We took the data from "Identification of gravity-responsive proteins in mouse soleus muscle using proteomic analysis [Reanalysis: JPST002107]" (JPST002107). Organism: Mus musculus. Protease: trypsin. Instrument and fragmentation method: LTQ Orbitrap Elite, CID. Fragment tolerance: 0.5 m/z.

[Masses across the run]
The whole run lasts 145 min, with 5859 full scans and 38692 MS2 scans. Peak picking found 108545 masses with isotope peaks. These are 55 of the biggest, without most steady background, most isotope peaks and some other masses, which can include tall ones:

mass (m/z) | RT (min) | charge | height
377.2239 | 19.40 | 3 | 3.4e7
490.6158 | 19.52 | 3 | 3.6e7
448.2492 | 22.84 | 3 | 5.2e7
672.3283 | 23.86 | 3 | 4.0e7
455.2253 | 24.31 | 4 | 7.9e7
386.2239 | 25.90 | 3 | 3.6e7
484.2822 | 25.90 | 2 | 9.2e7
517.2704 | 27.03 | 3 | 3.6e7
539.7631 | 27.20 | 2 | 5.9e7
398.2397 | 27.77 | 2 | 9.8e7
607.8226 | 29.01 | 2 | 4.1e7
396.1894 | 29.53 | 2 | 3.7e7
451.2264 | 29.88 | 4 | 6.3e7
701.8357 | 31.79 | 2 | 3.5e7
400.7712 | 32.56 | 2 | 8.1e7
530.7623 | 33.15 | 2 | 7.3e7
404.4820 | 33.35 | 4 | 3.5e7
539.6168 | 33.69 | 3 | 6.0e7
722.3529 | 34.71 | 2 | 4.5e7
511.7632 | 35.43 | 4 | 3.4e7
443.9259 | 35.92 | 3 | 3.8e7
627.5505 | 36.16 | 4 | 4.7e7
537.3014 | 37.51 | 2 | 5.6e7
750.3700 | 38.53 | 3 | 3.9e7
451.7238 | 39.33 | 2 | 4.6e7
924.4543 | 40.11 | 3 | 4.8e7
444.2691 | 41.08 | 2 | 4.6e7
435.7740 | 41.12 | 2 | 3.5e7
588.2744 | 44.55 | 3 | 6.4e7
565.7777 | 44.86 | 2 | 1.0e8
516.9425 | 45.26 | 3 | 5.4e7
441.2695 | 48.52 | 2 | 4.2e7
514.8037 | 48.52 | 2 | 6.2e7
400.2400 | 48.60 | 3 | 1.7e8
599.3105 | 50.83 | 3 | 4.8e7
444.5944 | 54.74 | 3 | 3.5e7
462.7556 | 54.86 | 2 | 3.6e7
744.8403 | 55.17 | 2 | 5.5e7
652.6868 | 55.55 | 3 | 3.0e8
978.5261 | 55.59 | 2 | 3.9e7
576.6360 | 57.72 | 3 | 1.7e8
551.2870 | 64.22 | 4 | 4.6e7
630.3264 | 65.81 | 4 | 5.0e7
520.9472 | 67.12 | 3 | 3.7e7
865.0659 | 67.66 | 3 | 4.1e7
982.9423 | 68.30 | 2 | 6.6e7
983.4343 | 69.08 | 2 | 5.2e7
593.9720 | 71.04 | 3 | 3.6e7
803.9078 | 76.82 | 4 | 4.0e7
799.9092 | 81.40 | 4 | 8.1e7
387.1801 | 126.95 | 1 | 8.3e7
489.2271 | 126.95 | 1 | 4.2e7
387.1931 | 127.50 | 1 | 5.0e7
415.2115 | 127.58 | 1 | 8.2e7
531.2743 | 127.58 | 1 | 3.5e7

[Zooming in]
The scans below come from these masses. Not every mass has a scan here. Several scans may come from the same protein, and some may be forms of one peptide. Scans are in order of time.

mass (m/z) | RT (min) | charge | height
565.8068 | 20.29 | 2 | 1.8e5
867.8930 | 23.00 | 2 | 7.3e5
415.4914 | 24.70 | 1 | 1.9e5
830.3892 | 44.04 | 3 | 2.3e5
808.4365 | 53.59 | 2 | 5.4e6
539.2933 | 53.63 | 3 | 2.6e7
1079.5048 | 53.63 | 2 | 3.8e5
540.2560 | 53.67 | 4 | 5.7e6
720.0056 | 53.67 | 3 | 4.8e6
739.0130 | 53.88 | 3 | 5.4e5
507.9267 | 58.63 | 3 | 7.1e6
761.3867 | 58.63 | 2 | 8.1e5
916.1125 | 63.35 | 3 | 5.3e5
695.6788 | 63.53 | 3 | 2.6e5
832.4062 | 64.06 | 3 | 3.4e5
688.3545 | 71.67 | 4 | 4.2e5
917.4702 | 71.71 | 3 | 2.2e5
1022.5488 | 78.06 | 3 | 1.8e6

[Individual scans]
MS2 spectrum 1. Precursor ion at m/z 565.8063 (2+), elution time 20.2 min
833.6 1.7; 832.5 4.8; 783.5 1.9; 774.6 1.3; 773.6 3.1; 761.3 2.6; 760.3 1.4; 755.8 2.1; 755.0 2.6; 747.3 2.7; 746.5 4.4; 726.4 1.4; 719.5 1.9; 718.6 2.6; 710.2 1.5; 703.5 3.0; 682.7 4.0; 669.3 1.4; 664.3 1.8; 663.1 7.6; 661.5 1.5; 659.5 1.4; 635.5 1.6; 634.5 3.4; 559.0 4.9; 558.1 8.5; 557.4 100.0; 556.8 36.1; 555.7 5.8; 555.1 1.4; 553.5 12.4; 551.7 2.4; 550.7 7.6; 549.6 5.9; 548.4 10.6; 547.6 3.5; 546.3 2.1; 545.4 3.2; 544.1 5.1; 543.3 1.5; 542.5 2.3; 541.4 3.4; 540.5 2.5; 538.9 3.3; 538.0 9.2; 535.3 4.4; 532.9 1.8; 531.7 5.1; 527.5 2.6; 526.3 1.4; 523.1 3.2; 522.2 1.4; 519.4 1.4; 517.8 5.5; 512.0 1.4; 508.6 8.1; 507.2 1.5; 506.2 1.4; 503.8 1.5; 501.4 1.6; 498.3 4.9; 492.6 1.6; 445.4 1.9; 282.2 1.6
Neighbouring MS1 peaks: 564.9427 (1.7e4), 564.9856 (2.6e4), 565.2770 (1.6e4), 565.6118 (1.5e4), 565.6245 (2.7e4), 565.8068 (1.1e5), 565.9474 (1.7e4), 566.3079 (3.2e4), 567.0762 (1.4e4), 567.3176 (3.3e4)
Ion assignments: no assignments
ID: unidentified

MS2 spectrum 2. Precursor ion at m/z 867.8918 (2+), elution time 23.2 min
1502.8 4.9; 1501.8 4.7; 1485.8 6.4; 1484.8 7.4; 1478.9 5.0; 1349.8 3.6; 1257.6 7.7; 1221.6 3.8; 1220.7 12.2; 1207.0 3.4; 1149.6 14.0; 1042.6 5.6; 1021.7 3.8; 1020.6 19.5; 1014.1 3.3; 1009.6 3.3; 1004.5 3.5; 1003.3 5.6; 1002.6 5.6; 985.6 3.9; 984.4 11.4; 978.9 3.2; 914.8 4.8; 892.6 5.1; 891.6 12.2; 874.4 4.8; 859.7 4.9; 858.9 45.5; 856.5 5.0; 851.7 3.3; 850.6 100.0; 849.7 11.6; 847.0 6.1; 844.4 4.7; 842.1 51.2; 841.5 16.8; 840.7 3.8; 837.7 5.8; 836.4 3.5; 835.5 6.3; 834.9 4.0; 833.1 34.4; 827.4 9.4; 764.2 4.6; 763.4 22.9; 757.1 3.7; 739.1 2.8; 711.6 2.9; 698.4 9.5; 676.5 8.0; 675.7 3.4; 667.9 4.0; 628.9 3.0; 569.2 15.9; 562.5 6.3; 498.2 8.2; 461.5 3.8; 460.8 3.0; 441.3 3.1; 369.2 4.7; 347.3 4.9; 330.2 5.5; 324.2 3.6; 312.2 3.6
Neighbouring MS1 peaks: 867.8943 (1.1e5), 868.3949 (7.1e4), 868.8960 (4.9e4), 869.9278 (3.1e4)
Ion assignments:
ion	m/z
y3 +LSK	347.3
y4 +N	461.5
y5 +T	562.5
y6 +N	676.5
y7 +S	763.4
y8 +Q	891.6
y9 +E	1020.6
y10 +E	1149.6
y11 +A	1220.7
y12 +E	1349.8
y13 +E	1478.9
b7	844.4
b13	1501.8
y9-H2O	1002.6
b4-NH3	498.2
b5-NH3	569.2
b6-NH3	698.4
b7-NH3	827.4
b9-NH3	1042.6
b11-NH3	1257.6
b13-NH3	1484.8
precursor-H2O++	858.9
y7 M+1	764.2
y8 M+1	892.6
y9 M+1	1021.7
y11 M+1	1221.6
b13-NH3 M+1	1485.8
b13 M+1	1502.8
ID: (+57.02)-QAEEAEEQSNTNLSK [0.35]; QAE(+57.02)EAEEQSNTNLSK [0.30]; QAEE(+57.02)AEEQSNTNLSK [0.10]
Localization is not certain.
Protein: Myosin-2 (Myh2, G3UW82), if the peptide is right

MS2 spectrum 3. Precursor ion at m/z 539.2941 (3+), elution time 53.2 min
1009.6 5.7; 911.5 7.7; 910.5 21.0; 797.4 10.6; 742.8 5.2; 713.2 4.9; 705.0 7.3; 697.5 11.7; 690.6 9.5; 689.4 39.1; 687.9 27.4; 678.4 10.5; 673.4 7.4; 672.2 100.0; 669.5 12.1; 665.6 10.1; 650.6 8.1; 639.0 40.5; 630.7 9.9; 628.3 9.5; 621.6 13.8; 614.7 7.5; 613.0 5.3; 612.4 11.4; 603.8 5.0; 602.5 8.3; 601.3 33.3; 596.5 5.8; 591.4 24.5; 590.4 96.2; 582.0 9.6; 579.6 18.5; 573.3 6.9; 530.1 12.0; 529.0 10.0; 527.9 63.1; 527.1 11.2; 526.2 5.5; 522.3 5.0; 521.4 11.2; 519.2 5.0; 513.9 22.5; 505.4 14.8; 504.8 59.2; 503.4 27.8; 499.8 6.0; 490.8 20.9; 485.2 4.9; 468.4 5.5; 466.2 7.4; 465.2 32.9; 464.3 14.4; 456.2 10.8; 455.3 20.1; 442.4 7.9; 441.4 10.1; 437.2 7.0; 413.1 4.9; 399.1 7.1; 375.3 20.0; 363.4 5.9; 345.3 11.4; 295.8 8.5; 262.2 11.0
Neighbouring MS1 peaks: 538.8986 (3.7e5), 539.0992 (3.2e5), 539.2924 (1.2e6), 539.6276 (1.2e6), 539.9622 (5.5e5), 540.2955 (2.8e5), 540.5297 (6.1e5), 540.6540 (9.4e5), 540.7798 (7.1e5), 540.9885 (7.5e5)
Ion assignments:
ion	m/z
y2 +SR	262.2
y3 +L	375.3
y4 +Q	503.4
y5 +S	590.4
y5++	295.8
y6 +V	689.4
y6++	345.3
y8++ +AL	437.2
y11++ +EKE	630.7
y12++ +D	687.9
b8++	464.3
b9++ +V	513.9
y5-NH3	573.3
b4-H2O	468.4
b5-H2O	596.5
b8-H2O++	455.3
b9-NH3	1009.6
b9-H2O++	504.8
b11-H2O++	612.4
b11++ or y11-H2O++	621.6
y5 M+1	591.4
y6 M+1	690.6
ID: QLDEKEALVSQLSR [0.99]
Protein: Myosin-2 (Myh2, G3UW82)

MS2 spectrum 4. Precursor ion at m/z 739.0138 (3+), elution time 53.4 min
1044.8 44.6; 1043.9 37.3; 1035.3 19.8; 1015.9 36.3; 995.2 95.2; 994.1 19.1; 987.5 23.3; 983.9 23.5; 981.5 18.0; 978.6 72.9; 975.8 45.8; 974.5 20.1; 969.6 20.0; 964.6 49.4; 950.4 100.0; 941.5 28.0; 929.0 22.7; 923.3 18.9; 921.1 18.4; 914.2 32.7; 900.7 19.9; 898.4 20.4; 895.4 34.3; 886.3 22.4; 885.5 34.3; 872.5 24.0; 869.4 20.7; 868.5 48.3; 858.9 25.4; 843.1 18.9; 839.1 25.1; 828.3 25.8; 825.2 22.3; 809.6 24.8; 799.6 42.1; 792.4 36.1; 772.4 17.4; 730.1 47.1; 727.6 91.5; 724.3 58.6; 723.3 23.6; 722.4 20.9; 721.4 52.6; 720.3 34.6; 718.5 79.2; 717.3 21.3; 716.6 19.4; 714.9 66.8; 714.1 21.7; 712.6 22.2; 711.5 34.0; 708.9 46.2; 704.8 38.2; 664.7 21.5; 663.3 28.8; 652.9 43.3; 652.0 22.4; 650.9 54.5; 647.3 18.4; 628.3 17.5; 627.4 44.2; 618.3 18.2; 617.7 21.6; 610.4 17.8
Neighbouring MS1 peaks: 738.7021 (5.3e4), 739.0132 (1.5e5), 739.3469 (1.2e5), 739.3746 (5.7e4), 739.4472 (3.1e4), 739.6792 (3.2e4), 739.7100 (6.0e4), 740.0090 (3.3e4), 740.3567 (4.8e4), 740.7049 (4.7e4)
Ion assignments:
ion	m/z
y5	627.4
y7 +QL	868.5
y8 +I	981.5
y13++	799.6
y14++ +D(+57.02)	885.5
y15++ +G	914.2
y16++ +E	978.6
y16+++	652.9
y17++ +M	1043.9
b5	618.3
b8 +LNE	974.5
b10++ +ME	617.7
y5 M+1	628.3
y7 M+1	869.4
ID: KMEGD(+57.02)LNEMEIQLNHSNR [0.25]; KME(+57.02)GDLNEMEIQLNHSNR [0.15]; KM(+57.02)EGDLNEMEIQLNHSNR [0.10]; K(+57.02)MEGDLNEMEIQLNHSNR [0.10]
Localization is not certain.
Protein: Myosin-2 (Myh2, G3UW82) (or a close relative), if the peptide is right

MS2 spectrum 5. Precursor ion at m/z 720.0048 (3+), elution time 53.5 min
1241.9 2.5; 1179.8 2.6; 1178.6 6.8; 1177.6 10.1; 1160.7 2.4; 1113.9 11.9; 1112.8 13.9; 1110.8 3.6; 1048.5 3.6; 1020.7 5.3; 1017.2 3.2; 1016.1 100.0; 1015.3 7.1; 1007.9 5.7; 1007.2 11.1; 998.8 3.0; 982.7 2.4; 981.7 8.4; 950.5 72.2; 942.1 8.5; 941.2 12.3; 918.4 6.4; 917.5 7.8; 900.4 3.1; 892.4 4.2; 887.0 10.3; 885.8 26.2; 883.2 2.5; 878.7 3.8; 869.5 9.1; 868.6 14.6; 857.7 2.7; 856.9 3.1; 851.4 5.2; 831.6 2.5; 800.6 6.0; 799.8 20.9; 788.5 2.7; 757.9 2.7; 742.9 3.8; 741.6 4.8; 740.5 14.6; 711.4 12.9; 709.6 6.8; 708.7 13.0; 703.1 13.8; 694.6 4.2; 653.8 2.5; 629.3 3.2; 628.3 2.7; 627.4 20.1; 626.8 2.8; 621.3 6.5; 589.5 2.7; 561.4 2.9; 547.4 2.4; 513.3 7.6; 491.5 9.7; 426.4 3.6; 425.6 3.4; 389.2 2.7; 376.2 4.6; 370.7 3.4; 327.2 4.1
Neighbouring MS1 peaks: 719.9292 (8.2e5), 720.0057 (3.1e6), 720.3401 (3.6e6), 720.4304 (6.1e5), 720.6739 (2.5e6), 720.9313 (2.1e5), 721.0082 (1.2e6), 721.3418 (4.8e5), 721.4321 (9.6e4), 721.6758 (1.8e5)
Ion assignments:
ion	m/z
y4	513.3
y5 +N	627.4
y6 +L	740.5
y7 +Q	868.6
y8 +I	981.7
y8++	491.5
y9 +E	1110.8
y10++ +M	621.3
y12++ +NE	742.9
y13++ +L	799.8
y14++ +D	856.9
y15++ +G	885.8
b3 +KME	389.2
b5 +GD	561.4
b7 +LN	788.5
b8 +E	917.5
b9 +M	1048.5
b10 +E	1177.6
b10++	589.5
y16-H2O++	941.2
y5 M+1	628.3
y6 M+1	741.6
y7 M+1	869.5
y8 M+1	982.7
b10 M+1	1178.6
ID: KMEGDLNEMEIQLNHSNR [0.99]
Protein: Myosin-2 (Myh2, G3UW82) (or a close relative)

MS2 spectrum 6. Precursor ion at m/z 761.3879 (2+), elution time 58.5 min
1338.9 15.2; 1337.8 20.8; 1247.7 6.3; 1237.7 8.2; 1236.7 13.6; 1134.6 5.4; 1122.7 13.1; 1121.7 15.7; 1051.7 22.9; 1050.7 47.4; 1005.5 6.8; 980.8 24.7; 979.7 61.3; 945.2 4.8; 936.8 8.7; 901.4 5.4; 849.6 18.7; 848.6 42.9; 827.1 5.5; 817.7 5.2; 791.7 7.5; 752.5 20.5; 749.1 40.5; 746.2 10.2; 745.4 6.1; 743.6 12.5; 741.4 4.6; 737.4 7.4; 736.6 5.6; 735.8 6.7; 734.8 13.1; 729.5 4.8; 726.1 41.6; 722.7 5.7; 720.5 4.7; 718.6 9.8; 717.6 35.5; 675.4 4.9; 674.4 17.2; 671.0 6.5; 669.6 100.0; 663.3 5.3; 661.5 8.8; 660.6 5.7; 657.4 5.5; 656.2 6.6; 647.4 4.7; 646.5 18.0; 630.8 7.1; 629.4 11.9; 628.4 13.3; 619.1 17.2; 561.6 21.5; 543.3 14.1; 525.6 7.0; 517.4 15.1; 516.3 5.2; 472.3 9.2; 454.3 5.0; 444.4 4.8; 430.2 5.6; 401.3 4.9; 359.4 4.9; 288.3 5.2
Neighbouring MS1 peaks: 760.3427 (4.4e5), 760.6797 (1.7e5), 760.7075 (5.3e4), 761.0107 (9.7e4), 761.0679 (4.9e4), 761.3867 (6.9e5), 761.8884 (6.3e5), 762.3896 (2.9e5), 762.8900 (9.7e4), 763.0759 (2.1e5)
Ion assignments:
ion	m/z
y4	517.4
y5 +E	646.5
y6 +A	717.6
y7 +M	848.6
y8 +M	979.7
y9 +A	1050.7
y10 +A	1121.7
y10++	561.6
y11 +D	1236.7
y11++	619.1
y12 +T	1337.8
y12++	669.6
y13++ +I	726.1
b4	401.3
b5 +A	472.3
b6 +A	543.3
b7 +M	674.4
b10 +MAE	1005.5
b11 +E	1134.6
b12 +L	1247.7
y5-H2O	628.4
b5-H2O	454.3
b7-NH3	657.4
a5	444.4
precursor-H2O++	752.5
y5 M+1	647.4
b7 M+1	675.4
y6 M+1	718.6
y7 M+1	849.6
y8 M+1	980.8
y9 M+1	1051.7
y10 M+1	1122.7
y11 M+1	1237.7
y12 M+1	1338.9
ID: AITDAAMMAEELKK [0.99]
Protein: Myosin-2 (Myh2, G3UW82) (or a close relative)

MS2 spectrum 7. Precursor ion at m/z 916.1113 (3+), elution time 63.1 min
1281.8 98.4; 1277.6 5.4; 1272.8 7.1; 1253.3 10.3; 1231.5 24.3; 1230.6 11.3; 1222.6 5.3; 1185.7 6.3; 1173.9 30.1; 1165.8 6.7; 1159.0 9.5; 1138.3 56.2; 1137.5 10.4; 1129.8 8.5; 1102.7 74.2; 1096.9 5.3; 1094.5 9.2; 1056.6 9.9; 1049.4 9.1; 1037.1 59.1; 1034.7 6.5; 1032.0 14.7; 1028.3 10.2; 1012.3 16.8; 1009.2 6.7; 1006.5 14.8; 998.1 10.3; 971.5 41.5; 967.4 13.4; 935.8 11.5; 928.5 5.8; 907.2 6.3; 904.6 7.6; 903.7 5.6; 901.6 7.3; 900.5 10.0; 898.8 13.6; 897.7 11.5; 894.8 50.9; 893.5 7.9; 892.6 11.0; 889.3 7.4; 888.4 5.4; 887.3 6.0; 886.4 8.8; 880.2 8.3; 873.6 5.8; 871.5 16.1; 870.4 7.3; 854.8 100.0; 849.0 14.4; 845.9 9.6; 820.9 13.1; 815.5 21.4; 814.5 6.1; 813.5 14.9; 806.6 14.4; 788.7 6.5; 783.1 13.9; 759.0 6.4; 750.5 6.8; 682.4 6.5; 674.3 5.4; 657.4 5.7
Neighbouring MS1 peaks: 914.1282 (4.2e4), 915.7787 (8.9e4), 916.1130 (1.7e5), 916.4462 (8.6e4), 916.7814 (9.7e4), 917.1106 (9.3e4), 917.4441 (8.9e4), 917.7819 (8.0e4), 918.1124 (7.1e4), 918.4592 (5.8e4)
Ion assignments:
ion	m/z
y7	813.5
y8 +D	928.5
y9 +Q	1056.6
y10 +E	1185.7
y12++ +KK(+58.01)	750.5
y14++ +EL	871.5
y16++ +AE	971.5
y17++ +M	1037.1
y18++ +M	1102.7
y19++ +A	1138.3
y20++ +A	1173.9
y21++ +D	1231.5
y22++ +T	1281.8
y22+++	854.8
y23+++ +I	892.6
b7	674.3
b15++	845.9
b17++ +QD	967.4
b20++ +TSA	1096.9
b21++ +H	1165.8
y7 M+1	814.5
ID: AITDAAMMAEELKK(+58.01)EQDTSAHLER [0.20]; AITDAAMMAEELK(+58.01)KEQDTSAHLER [0.20]
Localization is not certain.
Protein: Myosin-2 (Myh2, G3UW82) (or a close relative), if the peptide is right

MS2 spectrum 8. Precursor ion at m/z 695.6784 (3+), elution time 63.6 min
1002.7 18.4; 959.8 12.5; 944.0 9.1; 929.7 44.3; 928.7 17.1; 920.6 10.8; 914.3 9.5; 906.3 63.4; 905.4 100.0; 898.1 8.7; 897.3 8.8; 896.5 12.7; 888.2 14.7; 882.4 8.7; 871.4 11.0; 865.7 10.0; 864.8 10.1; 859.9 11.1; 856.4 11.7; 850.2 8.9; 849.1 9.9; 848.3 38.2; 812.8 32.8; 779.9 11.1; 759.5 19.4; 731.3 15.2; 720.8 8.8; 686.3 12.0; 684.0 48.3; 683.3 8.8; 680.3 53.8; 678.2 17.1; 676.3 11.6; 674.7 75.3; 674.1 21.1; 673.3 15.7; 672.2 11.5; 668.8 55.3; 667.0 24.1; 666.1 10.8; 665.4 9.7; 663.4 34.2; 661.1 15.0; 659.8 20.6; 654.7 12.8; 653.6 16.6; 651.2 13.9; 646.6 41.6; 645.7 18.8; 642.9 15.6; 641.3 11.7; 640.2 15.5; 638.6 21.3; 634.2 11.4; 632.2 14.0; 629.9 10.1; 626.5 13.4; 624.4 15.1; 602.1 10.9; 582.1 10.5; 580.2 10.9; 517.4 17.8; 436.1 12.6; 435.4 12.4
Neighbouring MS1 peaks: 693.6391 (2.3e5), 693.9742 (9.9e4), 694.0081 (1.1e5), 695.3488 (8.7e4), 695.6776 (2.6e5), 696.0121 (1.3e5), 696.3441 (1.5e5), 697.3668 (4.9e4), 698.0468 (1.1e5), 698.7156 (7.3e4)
Ion assignments:
ion	m/z
y4	517.4
y5 +E	646.6
y6 +L	759.5
y11++	667.0
y13++ +YE	812.8
y14++ +A	848.3
y15++ +N	905.4
b5	624.4
b7 +EE	882.4
ID: M(+15.99)KNAYEESLDQ(+0.98)LETLKR [0.90]
Protein: Myosin-2 (Myh2, G3UW82)

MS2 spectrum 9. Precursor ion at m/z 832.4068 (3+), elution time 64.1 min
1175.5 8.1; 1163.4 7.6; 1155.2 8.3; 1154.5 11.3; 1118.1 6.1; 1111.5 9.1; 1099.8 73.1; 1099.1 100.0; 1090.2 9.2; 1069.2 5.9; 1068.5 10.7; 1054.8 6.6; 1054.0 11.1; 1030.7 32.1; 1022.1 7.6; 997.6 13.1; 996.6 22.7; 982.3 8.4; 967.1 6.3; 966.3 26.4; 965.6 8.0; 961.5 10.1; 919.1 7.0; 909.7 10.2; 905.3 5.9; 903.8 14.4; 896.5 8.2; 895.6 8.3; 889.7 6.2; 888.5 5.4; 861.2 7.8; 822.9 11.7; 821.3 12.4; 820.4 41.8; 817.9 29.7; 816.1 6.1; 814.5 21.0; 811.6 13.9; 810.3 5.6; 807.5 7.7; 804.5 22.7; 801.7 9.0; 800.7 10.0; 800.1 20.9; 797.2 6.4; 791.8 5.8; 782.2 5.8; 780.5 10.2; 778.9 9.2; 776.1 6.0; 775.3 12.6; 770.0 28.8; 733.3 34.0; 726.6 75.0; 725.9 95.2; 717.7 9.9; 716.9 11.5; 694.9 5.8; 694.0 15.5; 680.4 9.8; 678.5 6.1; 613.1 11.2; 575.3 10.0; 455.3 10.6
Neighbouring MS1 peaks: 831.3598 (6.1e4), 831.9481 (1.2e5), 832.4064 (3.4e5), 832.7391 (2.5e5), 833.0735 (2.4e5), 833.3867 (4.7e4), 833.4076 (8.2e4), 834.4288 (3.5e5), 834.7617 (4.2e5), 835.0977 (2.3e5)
Ion assignments:
ion	m/z
y5	575.3
y7 +AE	775.3
y8 +I	888.5
y12++	680.4
y14++ +AE	780.5
y16++ +EE	909.7
y17++ +L	966.3
y18++ +E	1030.7
y19++ +H	1099.1
y19+++	733.3
y20++ +Q	1163.4
b5	678.5
b6 +E	807.5
b13++	804.5
b14++ +I	861.2
b18++	1068.5
b19++ +V	1118.1
b20++ +N	1175.5
ID: (+57.02)-IQHELEEAEERADIAESQVNK [0.35]; (+57.02)-LQHELEEAEERADIAESQVNK [0.35]; IQH(+57.02)ELEEAEERADIAESQVNK [0.05]
Protein: Myosin-2 (Myh2, G3UW82) (or a close relative), if the peptide is right

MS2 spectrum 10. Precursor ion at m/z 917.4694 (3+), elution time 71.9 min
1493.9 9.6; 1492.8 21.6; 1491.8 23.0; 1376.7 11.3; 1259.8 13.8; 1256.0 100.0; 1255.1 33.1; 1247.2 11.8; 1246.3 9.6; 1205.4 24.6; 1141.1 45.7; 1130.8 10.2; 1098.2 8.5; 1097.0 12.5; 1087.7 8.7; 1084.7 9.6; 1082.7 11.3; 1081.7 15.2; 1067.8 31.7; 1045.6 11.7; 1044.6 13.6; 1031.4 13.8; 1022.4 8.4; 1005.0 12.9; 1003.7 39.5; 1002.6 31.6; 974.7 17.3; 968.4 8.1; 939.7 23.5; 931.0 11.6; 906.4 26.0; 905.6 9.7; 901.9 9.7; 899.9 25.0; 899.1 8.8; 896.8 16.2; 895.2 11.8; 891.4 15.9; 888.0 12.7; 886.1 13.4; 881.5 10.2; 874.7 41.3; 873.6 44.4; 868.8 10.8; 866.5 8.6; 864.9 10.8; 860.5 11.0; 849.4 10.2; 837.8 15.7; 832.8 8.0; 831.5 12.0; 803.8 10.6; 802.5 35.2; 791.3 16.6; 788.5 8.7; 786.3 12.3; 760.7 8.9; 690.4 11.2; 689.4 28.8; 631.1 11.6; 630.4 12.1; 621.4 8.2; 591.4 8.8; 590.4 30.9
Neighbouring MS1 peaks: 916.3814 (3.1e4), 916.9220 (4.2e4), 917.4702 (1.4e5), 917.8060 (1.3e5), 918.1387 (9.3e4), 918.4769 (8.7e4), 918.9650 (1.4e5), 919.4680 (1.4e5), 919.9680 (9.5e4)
Against scan 3, the neutral mass is about 1134.53 Da heavier. Recurring here: scan 3's y5 and y11++. Moved by the same mass, divided by the ion's charge: scan 3's y12++ to 1255.1 (y22++ here).
Ion assignments:
ion	m/z
y5	590.4
y7 +LV	802.5
y8 +A	873.6
y9 +E	1002.6
y10 +K	1130.8
y11 +E	1259.8
y11++	630.4
y17++	1003.7
y18++ +E	1067.8
y22++	1255.1
b12	1376.7
b13 +D	1491.8
b16++ +EKE	939.7
y5 M+1	591.4
b13 M+1	1492.8
ID: LQTESGEFSRQLDEKEALVSQLSR [0.99]
Protein: Myosin-2 (Myh2, G3UW82)

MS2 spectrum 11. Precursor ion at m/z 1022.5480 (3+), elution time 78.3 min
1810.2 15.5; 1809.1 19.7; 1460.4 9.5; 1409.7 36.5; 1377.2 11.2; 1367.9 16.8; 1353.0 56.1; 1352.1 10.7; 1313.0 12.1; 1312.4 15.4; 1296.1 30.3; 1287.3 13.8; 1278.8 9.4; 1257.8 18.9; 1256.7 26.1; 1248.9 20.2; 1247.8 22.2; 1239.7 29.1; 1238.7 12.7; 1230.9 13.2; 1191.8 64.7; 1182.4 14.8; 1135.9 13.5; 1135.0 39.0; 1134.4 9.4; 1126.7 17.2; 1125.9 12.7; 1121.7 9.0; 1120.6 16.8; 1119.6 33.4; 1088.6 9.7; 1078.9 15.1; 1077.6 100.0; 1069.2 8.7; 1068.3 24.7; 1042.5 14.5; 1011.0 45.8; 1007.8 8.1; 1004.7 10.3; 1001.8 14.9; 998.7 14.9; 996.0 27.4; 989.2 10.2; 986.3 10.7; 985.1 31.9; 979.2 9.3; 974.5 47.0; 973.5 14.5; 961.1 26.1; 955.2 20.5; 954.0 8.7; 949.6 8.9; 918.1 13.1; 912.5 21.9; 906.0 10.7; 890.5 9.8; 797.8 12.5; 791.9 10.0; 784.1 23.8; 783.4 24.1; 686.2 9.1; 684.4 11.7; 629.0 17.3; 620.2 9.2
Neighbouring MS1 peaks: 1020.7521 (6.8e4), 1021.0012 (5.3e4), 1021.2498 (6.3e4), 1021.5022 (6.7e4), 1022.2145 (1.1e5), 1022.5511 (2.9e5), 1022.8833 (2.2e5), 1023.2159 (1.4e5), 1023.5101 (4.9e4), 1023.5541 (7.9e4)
Ion assignments:
ion	m/z
y8	890.5
y12++	686.2
y17++	998.7
y18++ +S	1042.5
y19++ +A	1077.6
y20++ +D	1135.0
y21++ +L	1191.8
y23++ +EL	1313.0
y26+++ +AEQ	985.1
b6	684.4
b8 +LD	912.5
b14++	791.9
b16 +LL	1809.1
b17++ +H	973.5
b19++ +TQ(+0.98)	1088.6
b23++	1296.1
b24++ +I	1353.0
b25++ +N	1409.7
b26++ +T	1460.4
b22-H2O++	1230.9
b23-H2O++	1287.3
b16 M+1	1810.2
ID: IAEQELLDASERVQLLHTQ(+0.98)NTSLINTK [0.55]; IAEQELLDASERVQ(+0.98)LLHTQNTSLINTK [0.20]
Localization is not certain.
Protein: Myosin-2 (Myh2, G3UW82) (or a close relative), if the peptide is right

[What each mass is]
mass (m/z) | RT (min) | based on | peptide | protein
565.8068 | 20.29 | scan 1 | no label | -
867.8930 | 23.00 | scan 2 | (+57.02)-QAEEAEEQSNTNLSK (only a guess) | Myh2, if the peptide is right
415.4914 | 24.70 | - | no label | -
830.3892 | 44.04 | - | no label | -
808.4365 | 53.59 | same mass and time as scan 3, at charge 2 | QLDEKEALVSQLSR | Myh2
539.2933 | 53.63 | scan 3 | QLDEKEALVSQLSR | Myh2
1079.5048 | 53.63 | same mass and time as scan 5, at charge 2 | KMEGDLNEMEIQLNHSNR | Myh2 (or a close relative)
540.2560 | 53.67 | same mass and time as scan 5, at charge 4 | KMEGDLNEMEIQLNHSNR | Myh2 (or a close relative)
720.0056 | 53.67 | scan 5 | KMEGDLNEMEIQLNHSNR | Myh2 (or a close relative)
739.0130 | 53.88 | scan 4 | KMEGD(+57.02)LNEMEIQLNHSNR (only a guess) | Myh2 (or a close relative), if the peptide is right
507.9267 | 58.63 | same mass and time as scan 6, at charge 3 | AITDAAMMAEELKK | Myh2 (or a close relative)
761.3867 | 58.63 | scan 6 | AITDAAMMAEELKK | Myh2 (or a close relative)
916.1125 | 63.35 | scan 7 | AITDAAMMAEELKK(+58.01)EQDTSAHLER (only a guess) | Myh2 (or a close relative), if the peptide is right
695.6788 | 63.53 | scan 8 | M(+15.99)KNAYEESLDQ(+0.98)LETLKR | Myh2
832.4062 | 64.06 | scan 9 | (+57.02)-IQHELEEAEERADIAESQVNK (only a guess) | Myh2 (or a close relative), if the peptide is right
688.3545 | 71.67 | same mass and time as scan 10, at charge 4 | LQTESGEFSRQLDEKEALVSQLSR | Myh2
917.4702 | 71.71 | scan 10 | LQTESGEFSRQLDEKEALVSQLSR | Myh2
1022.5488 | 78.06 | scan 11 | IAEQELLDASERVQLLHTQ(+0.98)NTSLINTK (uncertain) | Myh2 (or a close relative), if the peptide is right

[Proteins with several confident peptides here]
- Scans 3, 5, 6, 8 and 10: 5 peptides of Myosin-2 (Myh2, G3UW82). These scans cover residues 1287-1310, 1491-1507, 1624-1641 and 1765-1778 of its 1942 residues. 2 of the peptides could also come from a close relative. Scans 2, 4, 7, 9 and 11 may belong here too.